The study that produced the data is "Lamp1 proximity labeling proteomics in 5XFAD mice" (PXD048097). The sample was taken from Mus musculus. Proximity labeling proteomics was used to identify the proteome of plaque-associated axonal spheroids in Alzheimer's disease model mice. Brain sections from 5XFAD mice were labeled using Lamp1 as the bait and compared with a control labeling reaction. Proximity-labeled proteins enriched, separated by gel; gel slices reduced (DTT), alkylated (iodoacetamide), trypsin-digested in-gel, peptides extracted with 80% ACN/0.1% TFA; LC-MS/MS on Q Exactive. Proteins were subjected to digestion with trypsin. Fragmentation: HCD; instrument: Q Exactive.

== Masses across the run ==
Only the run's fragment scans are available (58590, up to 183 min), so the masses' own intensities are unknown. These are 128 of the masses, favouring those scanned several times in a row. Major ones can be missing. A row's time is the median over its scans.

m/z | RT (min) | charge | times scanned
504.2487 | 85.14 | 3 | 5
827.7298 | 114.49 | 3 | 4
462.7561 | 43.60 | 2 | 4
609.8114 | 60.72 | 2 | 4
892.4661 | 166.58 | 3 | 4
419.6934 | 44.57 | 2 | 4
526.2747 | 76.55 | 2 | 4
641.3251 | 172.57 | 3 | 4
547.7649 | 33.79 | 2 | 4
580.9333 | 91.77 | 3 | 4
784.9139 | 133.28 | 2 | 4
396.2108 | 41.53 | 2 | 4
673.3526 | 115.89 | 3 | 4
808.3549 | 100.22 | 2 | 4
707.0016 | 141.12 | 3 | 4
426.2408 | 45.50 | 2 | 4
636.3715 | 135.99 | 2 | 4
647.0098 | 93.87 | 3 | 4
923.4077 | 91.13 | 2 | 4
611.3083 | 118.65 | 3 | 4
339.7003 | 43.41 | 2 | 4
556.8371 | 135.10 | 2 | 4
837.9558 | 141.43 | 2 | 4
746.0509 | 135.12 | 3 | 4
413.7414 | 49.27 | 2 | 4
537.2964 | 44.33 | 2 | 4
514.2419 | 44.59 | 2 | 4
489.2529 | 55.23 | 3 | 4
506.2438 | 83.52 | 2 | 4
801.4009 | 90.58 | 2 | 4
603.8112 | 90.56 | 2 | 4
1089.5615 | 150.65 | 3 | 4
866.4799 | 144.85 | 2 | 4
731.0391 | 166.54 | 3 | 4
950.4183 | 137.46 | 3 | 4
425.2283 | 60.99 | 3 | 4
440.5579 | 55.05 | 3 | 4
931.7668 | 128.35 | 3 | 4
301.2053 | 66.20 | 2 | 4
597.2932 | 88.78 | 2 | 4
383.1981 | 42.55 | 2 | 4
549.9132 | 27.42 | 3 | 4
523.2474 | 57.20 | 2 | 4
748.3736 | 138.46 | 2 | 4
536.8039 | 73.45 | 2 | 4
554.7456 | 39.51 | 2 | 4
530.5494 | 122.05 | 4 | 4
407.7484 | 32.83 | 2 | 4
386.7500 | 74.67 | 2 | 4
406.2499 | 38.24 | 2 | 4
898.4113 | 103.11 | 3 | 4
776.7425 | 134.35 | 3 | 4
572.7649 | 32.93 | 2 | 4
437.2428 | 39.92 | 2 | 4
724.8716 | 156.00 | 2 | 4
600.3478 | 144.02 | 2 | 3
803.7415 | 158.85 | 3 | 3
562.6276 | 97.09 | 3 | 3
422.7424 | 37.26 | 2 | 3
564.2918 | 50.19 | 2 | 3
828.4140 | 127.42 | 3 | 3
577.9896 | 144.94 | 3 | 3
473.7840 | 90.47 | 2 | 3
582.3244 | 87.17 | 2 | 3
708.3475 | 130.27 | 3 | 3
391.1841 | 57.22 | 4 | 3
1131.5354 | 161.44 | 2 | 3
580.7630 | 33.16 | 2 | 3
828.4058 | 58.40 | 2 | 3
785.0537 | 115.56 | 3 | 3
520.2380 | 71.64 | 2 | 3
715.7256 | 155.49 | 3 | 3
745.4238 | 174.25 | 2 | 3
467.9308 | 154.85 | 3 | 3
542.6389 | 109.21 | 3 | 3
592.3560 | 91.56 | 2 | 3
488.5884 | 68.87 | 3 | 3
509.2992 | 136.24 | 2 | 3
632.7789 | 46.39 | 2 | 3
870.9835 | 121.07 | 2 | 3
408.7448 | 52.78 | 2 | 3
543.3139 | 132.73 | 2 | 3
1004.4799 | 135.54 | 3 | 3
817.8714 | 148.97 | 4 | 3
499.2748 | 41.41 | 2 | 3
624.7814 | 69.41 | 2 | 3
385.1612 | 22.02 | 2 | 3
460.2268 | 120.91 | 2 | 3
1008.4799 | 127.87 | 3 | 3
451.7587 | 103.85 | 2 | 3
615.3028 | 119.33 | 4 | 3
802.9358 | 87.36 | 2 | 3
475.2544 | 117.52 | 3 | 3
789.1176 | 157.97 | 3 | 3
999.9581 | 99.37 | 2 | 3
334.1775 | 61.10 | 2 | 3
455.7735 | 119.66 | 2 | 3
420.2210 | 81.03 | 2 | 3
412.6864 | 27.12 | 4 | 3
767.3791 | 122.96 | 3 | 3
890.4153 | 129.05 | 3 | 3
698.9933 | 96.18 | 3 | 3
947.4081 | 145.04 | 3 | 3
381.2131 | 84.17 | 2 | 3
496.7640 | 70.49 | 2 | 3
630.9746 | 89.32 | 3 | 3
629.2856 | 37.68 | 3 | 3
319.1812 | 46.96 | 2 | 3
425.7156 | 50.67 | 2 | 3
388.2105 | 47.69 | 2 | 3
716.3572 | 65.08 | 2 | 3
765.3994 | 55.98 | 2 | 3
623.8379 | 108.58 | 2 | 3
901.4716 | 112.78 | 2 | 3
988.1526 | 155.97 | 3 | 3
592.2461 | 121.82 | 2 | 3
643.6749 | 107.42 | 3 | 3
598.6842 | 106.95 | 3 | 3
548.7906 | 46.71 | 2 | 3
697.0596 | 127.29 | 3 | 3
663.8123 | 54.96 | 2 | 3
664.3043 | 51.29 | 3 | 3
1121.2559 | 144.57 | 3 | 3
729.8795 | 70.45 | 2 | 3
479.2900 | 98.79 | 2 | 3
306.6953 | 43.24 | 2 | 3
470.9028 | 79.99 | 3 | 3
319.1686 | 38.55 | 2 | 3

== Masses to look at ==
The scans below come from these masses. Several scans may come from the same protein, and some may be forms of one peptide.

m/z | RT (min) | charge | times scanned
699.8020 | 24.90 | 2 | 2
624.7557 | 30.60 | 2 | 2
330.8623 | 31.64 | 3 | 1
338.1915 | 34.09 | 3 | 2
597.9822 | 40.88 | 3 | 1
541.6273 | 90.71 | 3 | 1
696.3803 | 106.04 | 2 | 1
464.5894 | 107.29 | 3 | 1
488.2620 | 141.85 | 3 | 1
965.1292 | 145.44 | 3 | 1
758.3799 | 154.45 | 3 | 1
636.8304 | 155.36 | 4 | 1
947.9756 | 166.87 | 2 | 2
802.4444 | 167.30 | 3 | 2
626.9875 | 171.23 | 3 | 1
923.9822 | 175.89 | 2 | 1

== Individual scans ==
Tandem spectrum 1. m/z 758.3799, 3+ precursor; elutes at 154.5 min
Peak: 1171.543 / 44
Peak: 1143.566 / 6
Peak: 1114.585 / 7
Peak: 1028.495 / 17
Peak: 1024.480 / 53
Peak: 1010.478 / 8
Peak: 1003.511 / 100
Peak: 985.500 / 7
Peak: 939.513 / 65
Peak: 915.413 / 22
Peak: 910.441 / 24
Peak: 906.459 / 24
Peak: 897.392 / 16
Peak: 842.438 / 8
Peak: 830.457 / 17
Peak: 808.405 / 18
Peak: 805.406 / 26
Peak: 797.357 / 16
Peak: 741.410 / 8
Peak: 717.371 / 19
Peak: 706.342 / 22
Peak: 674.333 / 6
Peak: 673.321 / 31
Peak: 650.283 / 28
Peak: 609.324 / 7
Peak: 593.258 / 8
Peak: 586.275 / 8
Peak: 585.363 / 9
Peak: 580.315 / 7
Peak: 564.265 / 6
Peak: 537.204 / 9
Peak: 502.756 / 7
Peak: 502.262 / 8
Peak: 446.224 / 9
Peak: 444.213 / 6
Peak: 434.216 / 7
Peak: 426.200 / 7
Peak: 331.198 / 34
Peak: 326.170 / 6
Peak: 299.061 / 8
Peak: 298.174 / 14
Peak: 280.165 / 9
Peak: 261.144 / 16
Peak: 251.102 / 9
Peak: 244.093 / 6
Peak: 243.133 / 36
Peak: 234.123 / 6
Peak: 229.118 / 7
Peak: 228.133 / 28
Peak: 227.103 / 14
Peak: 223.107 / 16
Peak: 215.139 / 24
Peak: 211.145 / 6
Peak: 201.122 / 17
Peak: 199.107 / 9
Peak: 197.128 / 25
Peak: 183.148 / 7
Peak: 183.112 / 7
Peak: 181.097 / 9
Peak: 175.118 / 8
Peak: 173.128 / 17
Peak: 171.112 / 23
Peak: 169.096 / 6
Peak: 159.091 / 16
Peptide call: unknown

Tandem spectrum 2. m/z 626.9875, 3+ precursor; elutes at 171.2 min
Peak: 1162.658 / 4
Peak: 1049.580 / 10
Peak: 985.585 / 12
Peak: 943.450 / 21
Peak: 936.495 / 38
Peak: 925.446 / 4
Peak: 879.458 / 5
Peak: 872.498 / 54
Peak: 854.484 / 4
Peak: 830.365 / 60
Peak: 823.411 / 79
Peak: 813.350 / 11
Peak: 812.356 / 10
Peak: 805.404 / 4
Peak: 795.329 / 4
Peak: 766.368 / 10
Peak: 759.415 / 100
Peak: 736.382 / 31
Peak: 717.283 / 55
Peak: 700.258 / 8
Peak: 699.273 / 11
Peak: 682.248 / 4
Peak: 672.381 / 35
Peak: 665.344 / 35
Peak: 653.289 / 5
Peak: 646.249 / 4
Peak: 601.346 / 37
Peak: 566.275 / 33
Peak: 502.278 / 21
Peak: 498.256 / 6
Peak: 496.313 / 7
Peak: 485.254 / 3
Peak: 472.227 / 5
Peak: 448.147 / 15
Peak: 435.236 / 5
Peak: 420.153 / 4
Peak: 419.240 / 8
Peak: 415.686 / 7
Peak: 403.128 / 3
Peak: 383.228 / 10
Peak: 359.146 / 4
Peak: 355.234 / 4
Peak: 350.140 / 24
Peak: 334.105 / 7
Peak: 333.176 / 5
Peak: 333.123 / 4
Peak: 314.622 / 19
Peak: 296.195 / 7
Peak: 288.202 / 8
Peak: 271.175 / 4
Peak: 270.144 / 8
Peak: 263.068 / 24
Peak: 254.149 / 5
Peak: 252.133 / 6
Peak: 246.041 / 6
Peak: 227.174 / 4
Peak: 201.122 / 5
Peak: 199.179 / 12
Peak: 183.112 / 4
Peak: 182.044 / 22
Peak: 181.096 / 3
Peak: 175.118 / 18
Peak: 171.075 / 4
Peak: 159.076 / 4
Peptide call: DM(+15.99)ANPTALLLSAVM(+15.99)MLR (prob. 0.65); DM(+15.99)ANPTALLLSAVMM(+15.99)LR (prob. 0.35)
The peaks do not settle the modification site.
Ion assignments for the leading candidate: internal SA 159.076; y(1)+ 175.118; internal LS-H2O 183.112; internal LL-CO 199.179; internal LS 201.122; internal LL 227.174; internal PTA-H2O 252.133; b(2)+ 263.068; internal PTA 270.144; y(2)-NH3+ 271.175; y(2)+ 288.202; internal M(+15.99)AN 333.123; y(5)++ 333.176; b(3)+ 334.105; internal PTAL 383.228; y(3)+ 419.240; a(4)+ 420.153; b(4)+ 448.147; internal PTALL 496.313; y(4)-CH4SO+ 502.278; y(4)+ 566.275; y(5)-CH4SO+ 601.346; b(6)+ 646.249; b(7)-CH4SO+ 653.289; y(5)+ 665.344; y(6)-CH4SO+ 672.381; b(7)-H2O+ 699.273; b(7)-NH3+ 700.258; b(7)+ 717.283; y(6)+ 736.382; y(7)-CH4SO+ 759.415; b(8)-CH4SO+ 766.368; y(7)-H2O+ 805.404; b(8)-H2O+ 812.356; y(7)+ 823.411; b(8)+ 830.365; y(8)-CH4SO+ 872.498; b(9)-CH4SO+ 879.458; b(9)-H2O+ 925.446; y(8)+ 936.495; b(9)+ 943.450; y(9)-CH4SO+ 985.585; y(9)+ 1049.580; y(10)+ 1162.658

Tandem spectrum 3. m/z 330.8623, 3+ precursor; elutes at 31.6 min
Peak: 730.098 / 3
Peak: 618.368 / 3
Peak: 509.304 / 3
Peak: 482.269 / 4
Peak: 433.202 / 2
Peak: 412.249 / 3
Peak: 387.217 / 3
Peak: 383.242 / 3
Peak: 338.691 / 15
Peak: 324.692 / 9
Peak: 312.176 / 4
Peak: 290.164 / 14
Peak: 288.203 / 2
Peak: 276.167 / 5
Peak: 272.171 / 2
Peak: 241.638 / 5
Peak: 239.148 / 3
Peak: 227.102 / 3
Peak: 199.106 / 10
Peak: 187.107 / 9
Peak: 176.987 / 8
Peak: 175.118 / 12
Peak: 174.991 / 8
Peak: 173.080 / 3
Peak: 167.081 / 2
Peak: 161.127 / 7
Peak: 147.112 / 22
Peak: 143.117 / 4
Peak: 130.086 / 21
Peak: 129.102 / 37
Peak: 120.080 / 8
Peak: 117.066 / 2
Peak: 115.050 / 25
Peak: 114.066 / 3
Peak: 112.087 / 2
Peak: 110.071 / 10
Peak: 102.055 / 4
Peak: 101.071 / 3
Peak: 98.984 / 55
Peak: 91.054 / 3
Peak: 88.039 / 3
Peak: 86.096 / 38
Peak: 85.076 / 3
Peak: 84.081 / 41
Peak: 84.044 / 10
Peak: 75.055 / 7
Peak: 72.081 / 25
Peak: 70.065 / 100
Peptide call: PEVRPPPAK (prob. 0.99)
Ion assignments: imm(P) 70.065; imm(V) 72.081; imm(E-H2O) 84.044; imm(K-NH3) 84.081; imm(E) 102.055; imm(R-NH3) 112.087; y(1)-H2O+ 129.102; y(1)-NH3+ 130.086; y(1)+ 147.112; a(2)+ 199.106; b(2)+ 227.102; b(4)++ 241.638; b(5)++ 290.164; y(6)-NH3++ 324.692; b(6)++ 338.691; b(7)++ 387.217; y(4)+ 412.249; b(4)+ 482.269; y(5)+ 509.304

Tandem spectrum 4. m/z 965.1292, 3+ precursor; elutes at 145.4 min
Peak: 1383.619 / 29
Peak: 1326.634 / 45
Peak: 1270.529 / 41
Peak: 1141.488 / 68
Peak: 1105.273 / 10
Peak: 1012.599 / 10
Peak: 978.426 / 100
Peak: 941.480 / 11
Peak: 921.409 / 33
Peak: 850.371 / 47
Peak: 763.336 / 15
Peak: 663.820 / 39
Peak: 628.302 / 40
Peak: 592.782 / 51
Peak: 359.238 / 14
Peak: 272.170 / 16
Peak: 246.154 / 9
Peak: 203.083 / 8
Peptide call: ILGPGAGEM(+15.99)VNEAALALEYGASC(+57.02)EDIAR (prob. 0.60); ILGP(+15.99)GAGEMVNEAALALEYGASC(+57.02)EDIAR (prob. 0.30)
The peaks do not settle the modification site.
Ion assignments for the leading candidate: y(2)+ 246.154; y(3)+ 359.238; y(6)+ 763.336; y(7)+ 850.371; y(8)+ 921.409; b(10)+ 941.480; y(9)+ 978.426; y(10)+ 1141.488; y(11)+ 1270.529; b(14)+ 1326.634; y(12)+ 1383.619

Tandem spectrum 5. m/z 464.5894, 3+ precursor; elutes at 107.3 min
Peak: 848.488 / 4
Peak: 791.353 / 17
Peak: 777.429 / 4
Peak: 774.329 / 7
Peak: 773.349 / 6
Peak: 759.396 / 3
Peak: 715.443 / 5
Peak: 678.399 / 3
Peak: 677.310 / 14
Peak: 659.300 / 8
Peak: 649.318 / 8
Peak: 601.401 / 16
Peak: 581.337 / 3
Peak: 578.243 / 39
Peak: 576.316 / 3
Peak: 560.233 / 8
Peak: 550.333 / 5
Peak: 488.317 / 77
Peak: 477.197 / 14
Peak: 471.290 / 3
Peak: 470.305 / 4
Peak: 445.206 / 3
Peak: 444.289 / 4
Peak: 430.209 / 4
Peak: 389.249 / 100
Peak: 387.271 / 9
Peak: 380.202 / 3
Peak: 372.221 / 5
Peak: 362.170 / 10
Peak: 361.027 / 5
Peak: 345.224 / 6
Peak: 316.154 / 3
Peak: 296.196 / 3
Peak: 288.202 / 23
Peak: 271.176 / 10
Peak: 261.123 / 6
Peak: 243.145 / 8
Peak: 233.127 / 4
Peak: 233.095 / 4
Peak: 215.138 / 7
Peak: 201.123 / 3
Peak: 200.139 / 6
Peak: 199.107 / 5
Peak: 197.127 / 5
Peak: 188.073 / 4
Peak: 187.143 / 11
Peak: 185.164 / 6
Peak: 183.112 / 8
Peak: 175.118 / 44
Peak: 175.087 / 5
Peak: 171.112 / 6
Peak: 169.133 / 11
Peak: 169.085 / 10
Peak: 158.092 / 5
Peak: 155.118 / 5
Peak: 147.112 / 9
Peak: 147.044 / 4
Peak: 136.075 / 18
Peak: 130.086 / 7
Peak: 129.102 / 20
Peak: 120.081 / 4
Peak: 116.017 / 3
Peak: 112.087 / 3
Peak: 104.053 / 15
Peptide call: TPYTDVNIVTIR (prob. 0.99)
Ion assignments: imm(R-NH3) 112.087; imm(Y) 136.075; y(1)-NH3+ 158.092; a(2)+ 171.112; y(1)+ 175.118; internal VT-H2O 183.112; internal TI-CO 187.143; internal TI-H2O 197.127; b(2)+ 199.107; internal VT 201.123; internal TI 215.138; internal PY-CO 233.127; internal PY 261.123; y(2)-NH3+ 271.176; y(2)+ 288.202; b(3)+ 362.170; y(3)-NH3+ 372.221; y(3)+ 389.249; b(4)-H2O+ 445.206; y(4)-H2O+ 470.305; y(4)-NH3+ 471.290; internal PYTD 477.197; y(4)+ 488.317; b(5)-H2O+ 560.233; b(5)+ 578.243; y(5)+ 601.401; a(6)+ 649.318; b(6)-H2O+ 659.300; b(6)+ 677.310; y(6)+ 715.443; b(7)-H2O+ 773.349; b(7)-NH3+ 774.329; b(7)+ 791.353

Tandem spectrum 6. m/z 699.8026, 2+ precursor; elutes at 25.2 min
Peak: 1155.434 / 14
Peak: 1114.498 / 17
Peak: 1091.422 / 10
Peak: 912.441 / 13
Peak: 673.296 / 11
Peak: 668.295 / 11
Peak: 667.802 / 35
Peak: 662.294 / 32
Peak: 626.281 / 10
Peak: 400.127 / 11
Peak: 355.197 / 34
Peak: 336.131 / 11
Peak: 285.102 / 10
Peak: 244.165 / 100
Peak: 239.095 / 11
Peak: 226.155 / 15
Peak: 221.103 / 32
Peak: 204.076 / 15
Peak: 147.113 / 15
Peptide call: M(+15.99)HDSHLSSDEPK (prob. 0.99)
Ion assignments: y(1)+ 147.113; b(2)-CH4SO+ 221.103; y(2)-H2O+ 226.155; y(2)+ 244.165; b(2)+ 285.102; b(3)-CH4SO+ 336.131; y(3)-H2O+ 355.197; b(3)+ 400.127; y(11)++ 626.281; y(6)+ 662.294; parent-CH4SO++ 667.802; y(8)+ 912.441; y(10)+ 1114.498; b(10)+ 1155.434

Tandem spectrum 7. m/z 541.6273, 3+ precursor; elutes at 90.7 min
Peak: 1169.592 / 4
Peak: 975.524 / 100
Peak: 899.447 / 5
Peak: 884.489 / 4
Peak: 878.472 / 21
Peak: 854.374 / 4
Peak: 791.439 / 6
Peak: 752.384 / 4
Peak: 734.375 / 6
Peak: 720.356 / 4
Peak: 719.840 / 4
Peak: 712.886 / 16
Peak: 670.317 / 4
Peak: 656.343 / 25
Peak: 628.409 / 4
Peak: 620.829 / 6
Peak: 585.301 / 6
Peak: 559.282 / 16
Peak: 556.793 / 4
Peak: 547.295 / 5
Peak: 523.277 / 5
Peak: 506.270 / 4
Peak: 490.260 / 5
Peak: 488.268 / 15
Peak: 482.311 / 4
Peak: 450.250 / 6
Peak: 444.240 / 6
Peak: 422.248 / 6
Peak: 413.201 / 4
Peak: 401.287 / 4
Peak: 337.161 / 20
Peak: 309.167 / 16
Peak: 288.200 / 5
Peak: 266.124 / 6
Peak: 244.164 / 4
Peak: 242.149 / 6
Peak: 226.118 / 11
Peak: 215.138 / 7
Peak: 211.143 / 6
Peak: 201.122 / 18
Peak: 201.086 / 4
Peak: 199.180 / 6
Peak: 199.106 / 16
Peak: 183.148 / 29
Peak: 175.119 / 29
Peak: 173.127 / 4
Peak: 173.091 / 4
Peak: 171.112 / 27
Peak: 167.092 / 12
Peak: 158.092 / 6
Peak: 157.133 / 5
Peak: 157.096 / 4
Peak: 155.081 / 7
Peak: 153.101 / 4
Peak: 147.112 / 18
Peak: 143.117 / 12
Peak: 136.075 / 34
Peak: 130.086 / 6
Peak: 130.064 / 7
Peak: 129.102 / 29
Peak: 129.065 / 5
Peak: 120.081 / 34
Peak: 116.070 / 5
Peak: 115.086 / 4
Peptide call: TPIAAGHPSM(+31.99)NLLLR (prob. 0.90)
Ion assignments: internal AG 129.065; y(1)-NH3+ 158.092; a(2)+ 171.112; y(1)+ 175.119; internal PI-CO 183.148; b(2)+ 199.106; internal PI 211.143; internal AGH 266.124; y(2)+ 288.200; internal AAGH 337.161; y(3)+ 401.287; y(8)++ 488.268; internal PIAAGH 547.295; y(9)++ 556.793; y(10)++ 585.301; y(11)++ 620.829; y(5)+ 628.409; y(12)++ 656.343; y(13)++ 712.886; y(6)+ 791.439; y(7)+ 878.472; y(8)+ 975.524; y(10)+ 1169.592

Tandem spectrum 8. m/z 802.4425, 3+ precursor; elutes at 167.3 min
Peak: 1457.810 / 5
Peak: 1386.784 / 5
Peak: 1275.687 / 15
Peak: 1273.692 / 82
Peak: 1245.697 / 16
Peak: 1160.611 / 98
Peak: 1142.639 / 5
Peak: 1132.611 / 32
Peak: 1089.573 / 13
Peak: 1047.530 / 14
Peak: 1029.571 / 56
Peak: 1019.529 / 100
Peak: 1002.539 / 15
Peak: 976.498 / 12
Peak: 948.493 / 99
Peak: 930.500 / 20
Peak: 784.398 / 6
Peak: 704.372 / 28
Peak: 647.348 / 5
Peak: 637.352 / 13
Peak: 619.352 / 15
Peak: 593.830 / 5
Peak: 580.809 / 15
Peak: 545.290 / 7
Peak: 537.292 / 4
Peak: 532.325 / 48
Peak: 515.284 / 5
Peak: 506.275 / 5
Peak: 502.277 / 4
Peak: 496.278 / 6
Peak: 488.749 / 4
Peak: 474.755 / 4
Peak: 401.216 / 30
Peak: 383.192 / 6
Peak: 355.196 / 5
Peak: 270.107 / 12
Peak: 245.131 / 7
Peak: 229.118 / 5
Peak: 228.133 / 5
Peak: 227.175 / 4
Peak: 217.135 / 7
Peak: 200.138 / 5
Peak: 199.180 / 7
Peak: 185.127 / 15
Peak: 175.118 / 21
Peptide call: LASPIHPDVVMLIAFPGDILMR (prob. 0.99)
Ion assignments: y(1)+ 175.118; b(2)+ 185.127; internal LI-CO 199.180; internal ML-CO 217.135; internal LI 227.175; internal DI 229.118; internal ML 245.131; internal PGD 270.107; internal PGDI 383.192; y(7)++ 401.216; y(8)++ 474.755; internal PGDIL 496.278; b(10)++ 515.284; y(4)+ 532.325; b(11)++ 580.809; b(6)+ 619.352; b(12)++ 637.352; y(5)+ 647.348; y(6)+ 704.372; y(7)-NH3+ 784.398; b(9)+ 930.500; y(8)+ 948.493; y(9)+ 1019.529; b(10)+ 1029.571; y(10)+ 1132.611; b(11)+ 1160.611; y(11)+ 1245.697; b(12)+ 1273.692; b(13)+ 1386.784; b(14)+ 1457.810

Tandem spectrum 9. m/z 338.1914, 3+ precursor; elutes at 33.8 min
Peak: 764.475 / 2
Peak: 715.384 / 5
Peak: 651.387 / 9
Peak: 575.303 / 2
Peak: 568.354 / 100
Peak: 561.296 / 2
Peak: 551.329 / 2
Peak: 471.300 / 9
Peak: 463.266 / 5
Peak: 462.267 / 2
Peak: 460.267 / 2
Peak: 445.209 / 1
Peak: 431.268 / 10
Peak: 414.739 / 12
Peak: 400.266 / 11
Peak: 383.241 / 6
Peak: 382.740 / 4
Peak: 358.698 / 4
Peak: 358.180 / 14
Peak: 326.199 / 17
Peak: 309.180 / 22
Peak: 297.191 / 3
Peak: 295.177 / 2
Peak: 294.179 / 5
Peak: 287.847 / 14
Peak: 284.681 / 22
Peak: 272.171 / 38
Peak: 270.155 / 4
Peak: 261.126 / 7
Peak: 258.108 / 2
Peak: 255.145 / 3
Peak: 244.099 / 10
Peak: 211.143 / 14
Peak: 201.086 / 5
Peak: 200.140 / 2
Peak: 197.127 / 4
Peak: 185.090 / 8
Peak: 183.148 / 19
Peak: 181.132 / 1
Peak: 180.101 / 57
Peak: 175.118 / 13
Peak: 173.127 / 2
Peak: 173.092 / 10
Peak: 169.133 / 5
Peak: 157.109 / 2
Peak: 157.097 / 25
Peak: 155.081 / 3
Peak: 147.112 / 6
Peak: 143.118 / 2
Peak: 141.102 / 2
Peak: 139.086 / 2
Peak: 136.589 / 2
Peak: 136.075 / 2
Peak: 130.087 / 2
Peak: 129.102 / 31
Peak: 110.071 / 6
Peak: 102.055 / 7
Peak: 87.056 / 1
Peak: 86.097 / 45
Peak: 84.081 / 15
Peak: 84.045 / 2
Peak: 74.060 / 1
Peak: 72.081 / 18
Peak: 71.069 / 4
Peptide call: SPLM(+15.99)PAKPR (prob. 0.99)
Ion assignments: imm(K-NH3) 84.081; imm(L/I) 86.097; y(2)++ 136.589; a(2)+ 157.097; y(1)-H2O+ 157.109; y(1)+ 175.118; internal PL-CO 183.148; b(2)+ 185.090; internal AK 200.140; internal PL 211.143; y(2)-NH3+ 255.145; internal LM(+15.99) 261.126; y(2)+ 272.171; y(5)++ 284.681; internal PAK 297.191; y(8)+++ 309.180; internal PLM(+15.99) 358.180; y(7)-CH4SO++ 382.740; y(3)-NH3+ 383.241; y(3)+ 400.266; y(7)++ 414.739; y(8)-CH4SO++ 431.268; b(4)+ 445.209; y(8)++ 463.266; y(4)+ 471.300; y(5)-NH3+ 551.329; y(5)+ 568.354; y(6)-CH4SO+ 651.387; y(6)+ 715.384; y(7)-CH4SO+ 764.475

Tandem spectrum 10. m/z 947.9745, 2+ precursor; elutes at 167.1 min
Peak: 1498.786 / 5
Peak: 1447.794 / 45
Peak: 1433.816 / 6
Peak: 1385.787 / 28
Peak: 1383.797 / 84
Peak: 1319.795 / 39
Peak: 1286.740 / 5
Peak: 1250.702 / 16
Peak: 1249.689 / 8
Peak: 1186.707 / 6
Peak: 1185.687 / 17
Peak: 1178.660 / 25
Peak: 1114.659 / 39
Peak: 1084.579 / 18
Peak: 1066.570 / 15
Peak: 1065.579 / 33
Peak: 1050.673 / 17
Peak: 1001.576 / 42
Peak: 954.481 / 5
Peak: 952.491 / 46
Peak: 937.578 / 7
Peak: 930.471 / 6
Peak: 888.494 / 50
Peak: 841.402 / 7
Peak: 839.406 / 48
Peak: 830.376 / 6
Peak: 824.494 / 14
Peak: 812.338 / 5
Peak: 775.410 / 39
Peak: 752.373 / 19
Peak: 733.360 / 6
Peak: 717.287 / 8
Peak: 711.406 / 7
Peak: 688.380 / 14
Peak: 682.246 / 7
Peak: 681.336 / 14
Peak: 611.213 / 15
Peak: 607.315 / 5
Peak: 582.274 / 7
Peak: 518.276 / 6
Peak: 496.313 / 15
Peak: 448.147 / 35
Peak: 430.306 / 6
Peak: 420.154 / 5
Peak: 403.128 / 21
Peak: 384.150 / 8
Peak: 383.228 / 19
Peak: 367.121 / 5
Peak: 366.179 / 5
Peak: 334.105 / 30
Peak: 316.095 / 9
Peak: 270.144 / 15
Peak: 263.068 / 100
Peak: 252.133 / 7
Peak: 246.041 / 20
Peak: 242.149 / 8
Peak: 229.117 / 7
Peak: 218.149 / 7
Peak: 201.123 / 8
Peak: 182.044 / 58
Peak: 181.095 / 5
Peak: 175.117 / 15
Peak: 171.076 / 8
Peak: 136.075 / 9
Peptide call: DM(+15.99)ANPTALLLSAVMM(+31.99)LR (prob. 0.45); DM(+15.99)ANPTALLLSAVM(+31.99)MLR (prob. 0.45)
The peaks do not settle the modification site.
Ion assignments for the leading candidate: y(1)+ 175.117; internal PTA-H2O 252.133; b(2)+ 263.068; internal PTA 270.144; b(3)-H2O+ 316.095; b(3)+ 334.105; internal PTAL 383.228; b(4)-CH4SO+ 384.150; a(4)+ 420.154; b(4)+ 448.147; internal PTALL 496.313; y(4)+ 582.274; y(5)+ 681.336; b(7)+ 717.287; y(6)+ 752.373; b(8)+ 830.376; y(7)+ 839.406; y(8)+ 952.491; y(9)+ 1065.579; y(10)+ 1178.660; y(11)+ 1249.689; y(13)+ 1447.794

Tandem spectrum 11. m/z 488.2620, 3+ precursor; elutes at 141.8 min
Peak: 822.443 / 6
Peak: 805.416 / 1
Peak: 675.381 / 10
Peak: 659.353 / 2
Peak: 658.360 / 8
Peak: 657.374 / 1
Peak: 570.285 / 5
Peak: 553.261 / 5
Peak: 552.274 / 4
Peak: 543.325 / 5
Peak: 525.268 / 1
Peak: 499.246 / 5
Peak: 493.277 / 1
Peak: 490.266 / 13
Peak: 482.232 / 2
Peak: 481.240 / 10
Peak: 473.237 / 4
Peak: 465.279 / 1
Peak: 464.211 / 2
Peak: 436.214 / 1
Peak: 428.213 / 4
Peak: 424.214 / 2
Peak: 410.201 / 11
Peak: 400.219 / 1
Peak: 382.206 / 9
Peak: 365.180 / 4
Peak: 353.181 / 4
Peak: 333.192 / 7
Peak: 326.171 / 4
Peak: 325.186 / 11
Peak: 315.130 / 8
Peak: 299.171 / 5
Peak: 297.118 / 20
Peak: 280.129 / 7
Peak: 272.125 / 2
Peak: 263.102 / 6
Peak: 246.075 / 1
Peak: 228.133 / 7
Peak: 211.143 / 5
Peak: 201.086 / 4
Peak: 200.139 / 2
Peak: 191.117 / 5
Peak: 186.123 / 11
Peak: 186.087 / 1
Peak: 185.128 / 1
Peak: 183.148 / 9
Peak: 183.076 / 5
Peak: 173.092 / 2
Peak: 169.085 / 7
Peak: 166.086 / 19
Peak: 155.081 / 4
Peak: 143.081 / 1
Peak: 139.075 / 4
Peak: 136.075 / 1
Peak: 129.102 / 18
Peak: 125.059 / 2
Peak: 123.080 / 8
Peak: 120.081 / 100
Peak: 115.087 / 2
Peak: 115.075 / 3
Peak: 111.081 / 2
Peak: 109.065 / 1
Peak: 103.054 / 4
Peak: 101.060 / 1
Peptide call: EANLAAAFGKPINF (prob. 0.99)
Ion assignments: internal AA-CO 115.087; imm(F) 120.081; internal AA 143.081; y(1)+ 166.086; a(2)+ 173.092; b(2)-H2O+ 183.076; internal PI-CO 183.148; internal LA 185.128; internal AN 186.087; internal GK 186.123; internal NL-CO 200.139; b(2)+ 201.086; internal PI 211.143; internal NL 228.133; y(2)-NH3+ 263.102; y(2)+ 280.129; b(3)-H2O+ 297.118; internal ANL 299.171; b(3)+ 315.130; internal PIN 325.186; internal FGK 333.192; a(4)+ 400.219; b(4)-H2O+ 410.201; b(4)+ 428.213; y(4)-NH3+ 473.237; b(5)-H2O+ 481.240; y(4)+ 490.266; b(5)+ 499.246; b(6)-H2O+ 552.274; b(6)-NH3+ 553.261; b(6)+ 570.285; y(6)-NH3+ 658.360; y(6)+ 675.381; y(7)-NH3+ 805.416; y(7)+ 822.443

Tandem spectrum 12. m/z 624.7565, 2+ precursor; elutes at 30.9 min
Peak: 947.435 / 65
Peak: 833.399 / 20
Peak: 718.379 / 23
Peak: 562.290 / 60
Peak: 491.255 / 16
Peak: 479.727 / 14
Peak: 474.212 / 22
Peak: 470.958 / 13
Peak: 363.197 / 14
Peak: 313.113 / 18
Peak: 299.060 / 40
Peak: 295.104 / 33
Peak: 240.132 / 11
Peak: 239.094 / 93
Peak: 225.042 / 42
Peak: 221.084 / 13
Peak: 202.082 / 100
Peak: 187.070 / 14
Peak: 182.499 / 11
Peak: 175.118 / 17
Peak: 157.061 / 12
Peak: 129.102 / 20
Peptide call: not identified

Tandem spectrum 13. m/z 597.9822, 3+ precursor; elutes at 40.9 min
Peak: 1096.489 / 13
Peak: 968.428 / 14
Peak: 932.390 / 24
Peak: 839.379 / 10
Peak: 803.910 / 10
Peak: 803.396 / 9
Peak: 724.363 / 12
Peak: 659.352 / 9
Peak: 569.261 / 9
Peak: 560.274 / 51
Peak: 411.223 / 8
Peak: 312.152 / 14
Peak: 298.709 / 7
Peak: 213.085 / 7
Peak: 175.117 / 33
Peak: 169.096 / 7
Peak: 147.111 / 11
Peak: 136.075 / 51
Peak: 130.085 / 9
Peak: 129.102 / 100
Peptide call: no reliable match

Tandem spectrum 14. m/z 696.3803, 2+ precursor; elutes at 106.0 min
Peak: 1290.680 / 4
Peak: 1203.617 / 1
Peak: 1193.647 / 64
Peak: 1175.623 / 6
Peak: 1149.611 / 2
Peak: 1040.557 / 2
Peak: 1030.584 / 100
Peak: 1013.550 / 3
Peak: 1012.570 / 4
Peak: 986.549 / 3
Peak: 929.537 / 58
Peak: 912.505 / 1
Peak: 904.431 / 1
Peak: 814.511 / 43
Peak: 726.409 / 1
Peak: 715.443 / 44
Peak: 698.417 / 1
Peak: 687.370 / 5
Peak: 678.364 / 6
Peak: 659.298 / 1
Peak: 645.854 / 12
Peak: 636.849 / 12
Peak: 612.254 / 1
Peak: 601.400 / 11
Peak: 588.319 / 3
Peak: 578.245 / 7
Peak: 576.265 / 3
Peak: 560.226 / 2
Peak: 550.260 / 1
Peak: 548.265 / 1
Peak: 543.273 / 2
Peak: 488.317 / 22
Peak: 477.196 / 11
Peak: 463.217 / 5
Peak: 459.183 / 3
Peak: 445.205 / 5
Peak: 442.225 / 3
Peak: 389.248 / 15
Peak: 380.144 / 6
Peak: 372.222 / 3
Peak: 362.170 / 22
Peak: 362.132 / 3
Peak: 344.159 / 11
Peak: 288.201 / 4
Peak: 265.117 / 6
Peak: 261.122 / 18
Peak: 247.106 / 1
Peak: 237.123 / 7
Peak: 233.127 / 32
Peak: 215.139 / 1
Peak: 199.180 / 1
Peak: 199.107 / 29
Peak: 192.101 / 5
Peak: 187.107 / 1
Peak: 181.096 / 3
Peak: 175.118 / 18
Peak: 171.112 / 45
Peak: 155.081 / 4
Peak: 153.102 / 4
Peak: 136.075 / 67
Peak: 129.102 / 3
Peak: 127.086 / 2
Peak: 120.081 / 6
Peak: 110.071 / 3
Same neutral mass as scan 5, in a different charge state. Recurring here: that scan's b(3)+, b(5)+, y(1)+, y(2)+, y(3)+, y(4)+, y(5)+ and y(6)+.
Peptide call: TPYTDVNIVTIR (prob. 0.99)
Ion assignments: imm(Y) 136.075; a(2)+ 171.112; y(1)+ 175.118; b(2)-H2O+ 181.096; b(2)+ 199.107; internal TI 215.139; internal PY-CO 233.127; internal YT-CO 237.123; internal YT-H2O 247.106; internal PY 261.122; internal YT 265.117; y(2)+ 288.201; b(3)-H2O+ 344.159; internal YTD-H2O 362.132; b(3)+ 362.170; y(3)-NH3+ 372.222; internal YTD 380.144; y(3)+ 389.248; internal DVNI 442.225; b(4)-H2O+ 445.205; b(4)+ 463.217; internal PYTD 477.196; y(4)+ 488.317; internal PYTDV 576.265; b(5)+ 578.245; y(10)-H2O++ 588.319; y(5)+ 601.400; y(11)-H2O++ 636.849; y(11)++ 645.854; b(6)-H2O+ 659.298; parent-H2O++ 687.370; y(6)-NH3+ 698.417; y(6)+ 715.443; y(7)+ 814.511; b(8)+ 904.431; y(8)-NH3+ 912.505; y(8)+ 929.537; y(9)-H2O+ 1012.570; y(9)-NH3+ 1013.550; y(9)+ 1030.584; y(10)+ 1193.647

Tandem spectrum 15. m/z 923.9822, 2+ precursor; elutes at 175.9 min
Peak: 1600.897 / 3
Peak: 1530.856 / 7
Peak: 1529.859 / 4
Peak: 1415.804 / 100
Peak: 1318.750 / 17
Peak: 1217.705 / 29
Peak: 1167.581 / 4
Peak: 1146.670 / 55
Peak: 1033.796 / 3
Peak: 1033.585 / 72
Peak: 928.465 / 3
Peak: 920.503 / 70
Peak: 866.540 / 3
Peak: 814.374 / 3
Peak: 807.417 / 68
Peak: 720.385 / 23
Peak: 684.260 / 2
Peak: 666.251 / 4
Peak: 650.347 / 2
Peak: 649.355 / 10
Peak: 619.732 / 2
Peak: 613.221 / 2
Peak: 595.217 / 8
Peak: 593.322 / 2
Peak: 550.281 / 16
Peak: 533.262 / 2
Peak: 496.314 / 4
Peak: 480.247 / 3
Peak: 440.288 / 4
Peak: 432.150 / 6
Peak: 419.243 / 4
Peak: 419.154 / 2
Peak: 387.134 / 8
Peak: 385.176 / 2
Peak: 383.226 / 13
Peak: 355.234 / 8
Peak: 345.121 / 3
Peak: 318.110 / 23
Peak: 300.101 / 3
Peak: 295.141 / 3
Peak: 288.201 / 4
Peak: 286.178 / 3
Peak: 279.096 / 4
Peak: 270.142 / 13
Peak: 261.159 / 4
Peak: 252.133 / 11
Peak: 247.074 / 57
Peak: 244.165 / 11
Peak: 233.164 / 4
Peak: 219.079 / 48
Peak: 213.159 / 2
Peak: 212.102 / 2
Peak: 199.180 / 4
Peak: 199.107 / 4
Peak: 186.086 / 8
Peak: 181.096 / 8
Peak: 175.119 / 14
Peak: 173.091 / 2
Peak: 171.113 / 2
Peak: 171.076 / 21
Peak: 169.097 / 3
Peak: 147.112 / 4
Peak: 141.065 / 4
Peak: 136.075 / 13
Peptide call: DMANPTALLLSAVMMLR (prob. 0.99)
Ion assignments: internal AV 171.113; internal TA 173.091; y(1)+ 175.119; internal PT-H2O 181.096; internal AN 186.086; internal PT 199.107; internal NP 212.102; a(2)+ 219.079; b(2)+ 247.074; internal PTA-H2O 252.133; internal PTA 270.142; y(2)+ 288.201; b(3)-H2O+ 300.101; b(3)+ 318.110; internal PTAL 383.226; y(3)+ 419.243; b(4)+ 432.150; internal PTALL 496.314; y(4)-NH3+ 533.262; y(4)+ 550.281; b(6)-NH3+ 613.221; y(5)+ 649.355; b(7)-NH3+ 684.260; y(6)+ 720.385; y(7)+ 807.417; b(8)+ 814.374; y(8)+ 920.503; y(9)+ 1033.585; y(10)+ 1146.670; y(11)+ 1217.705; y(12)+ 1318.750; y(13)+ 1415.804; y(14)+ 1529.859; y(14)+ isotope 1530.856; y(15)+ 1600.897

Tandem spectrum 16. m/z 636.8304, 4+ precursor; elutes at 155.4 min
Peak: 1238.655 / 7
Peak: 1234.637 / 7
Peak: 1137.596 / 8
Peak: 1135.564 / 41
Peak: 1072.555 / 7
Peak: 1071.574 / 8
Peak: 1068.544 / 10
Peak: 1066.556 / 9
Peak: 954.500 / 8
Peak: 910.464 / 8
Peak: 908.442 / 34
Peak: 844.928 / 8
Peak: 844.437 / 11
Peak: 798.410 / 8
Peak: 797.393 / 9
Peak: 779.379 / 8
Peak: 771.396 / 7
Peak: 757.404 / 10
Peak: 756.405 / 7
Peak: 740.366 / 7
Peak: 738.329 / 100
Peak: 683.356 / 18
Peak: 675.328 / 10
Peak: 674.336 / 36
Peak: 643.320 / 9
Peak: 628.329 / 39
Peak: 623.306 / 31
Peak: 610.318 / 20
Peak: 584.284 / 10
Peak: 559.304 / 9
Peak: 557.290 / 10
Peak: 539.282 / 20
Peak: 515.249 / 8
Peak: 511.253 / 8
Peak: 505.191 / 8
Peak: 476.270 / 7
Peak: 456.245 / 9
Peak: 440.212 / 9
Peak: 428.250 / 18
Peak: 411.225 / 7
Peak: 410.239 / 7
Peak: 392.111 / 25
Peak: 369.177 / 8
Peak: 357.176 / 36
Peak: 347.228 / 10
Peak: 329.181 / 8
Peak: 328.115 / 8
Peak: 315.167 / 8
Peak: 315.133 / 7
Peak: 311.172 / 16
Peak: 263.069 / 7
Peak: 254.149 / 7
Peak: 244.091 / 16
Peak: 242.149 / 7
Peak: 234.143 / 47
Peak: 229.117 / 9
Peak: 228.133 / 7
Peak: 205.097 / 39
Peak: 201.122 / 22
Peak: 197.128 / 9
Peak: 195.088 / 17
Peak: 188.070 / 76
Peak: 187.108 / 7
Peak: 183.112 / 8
Peptide call: LGADVTAVEFLGHVGGIGIDM(+15.99)EISK (prob. 0.99)
Ion assignments: internal VT-H2O 183.112; internal GH 195.088; internal VT 201.122; internal GGI 228.133; internal VE 229.117; y(2)+ 234.143; b(3)+ 242.149; internal GAD 244.091; internal DM(+15.99) 263.069; a(4)+ 329.181; y(3)+ 347.228; b(4)+ 357.176; internal DM(+15.99)E 392.111; a(5)+ 428.250; b(5)+ 456.245; y(4)+ 476.270; b(6)-H2O+ 539.282; b(6)+ 557.290; y(5)-CH4SO+ 559.304; b(7)-H2O+ 610.318; y(5)+ 623.306; b(7)+ 628.329; y(6)-CH4SO+ 674.336; y(6)+ 738.329; y(15)++ 771.396; y(8)-CH4SO+ 844.437; y(16)++ 844.928; y(8)+ 908.442; y(11)+ 1135.564; y(12)+ 1234.637

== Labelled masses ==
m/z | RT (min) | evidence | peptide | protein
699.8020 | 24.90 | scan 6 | M(+15.99)HDSHLSSDEPK | Slc1a2
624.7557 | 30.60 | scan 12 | unlabelled | -
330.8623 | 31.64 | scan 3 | PEVRPPPAK | Mobp
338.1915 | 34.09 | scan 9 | SPLM(+15.99)PAKPR | Mobp
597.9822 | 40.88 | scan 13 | unlabelled | -
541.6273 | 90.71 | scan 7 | TPIAAGHPSM(+31.99)NLLLR | Idh3a
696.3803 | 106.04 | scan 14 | TPYTDVNIVTIR | Idh3a
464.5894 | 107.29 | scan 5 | TPYTDVNIVTIR | Idh3a
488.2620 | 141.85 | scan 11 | EANLAAAFGKPINF | Dld
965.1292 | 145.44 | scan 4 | ILGPGAGEM(+15.99)VNEAALALEYGASC(+57.02)EDIAR (site uncertain) | Dld
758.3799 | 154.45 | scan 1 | unlabelled | -
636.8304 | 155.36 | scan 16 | LGADVTAVEFLGHVGGIGIDM(+15.99)EISK | Dld
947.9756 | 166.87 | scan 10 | DM(+15.99)ANPTALLLSAVMM(+31.99)LR (site uncertain) | Idh3a
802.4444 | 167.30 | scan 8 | LASPIHPDVVMLIAFPGDILMR | Slc1a2
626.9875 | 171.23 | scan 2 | DM(+15.99)ANPTALLLSAVM(+15.99)MLR (site uncertain) | Idh3a
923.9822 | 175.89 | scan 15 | DMANPTALLLSAVMMLR | Idh3a

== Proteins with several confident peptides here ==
- Scans 2, 5, 7, 10, 14 and 15: 3 peptides of Isocitrate dehydrogenase [NAD] subunit alpha, mitochondrial (Idh3a, Q9D6R2). These scans cover residues 101-115, 135-146 and 300-316 of its 366 residues.
- Scans 3 and 9: 2 peptides of Myelin-associated oligodendrocyte basic protein (Mobp, Q9D2P8). These scans cover residues 98-106 and 128-136 of its 170 residues.
- Scans 4, 11 and 16: 3 peptides of Dihydrolipoyl dehydrogenase, mitochondrial (Dld, O08749). These scans cover residues 235-259, 455-482 and 496-509 of its 509 residues.
- Scans 6 and 8: 2 peptides of Excitatory amino acid transporter 2 (Slc1a2, P43006). These scans cover residues 18-29 and 66-87 of its 572 residues.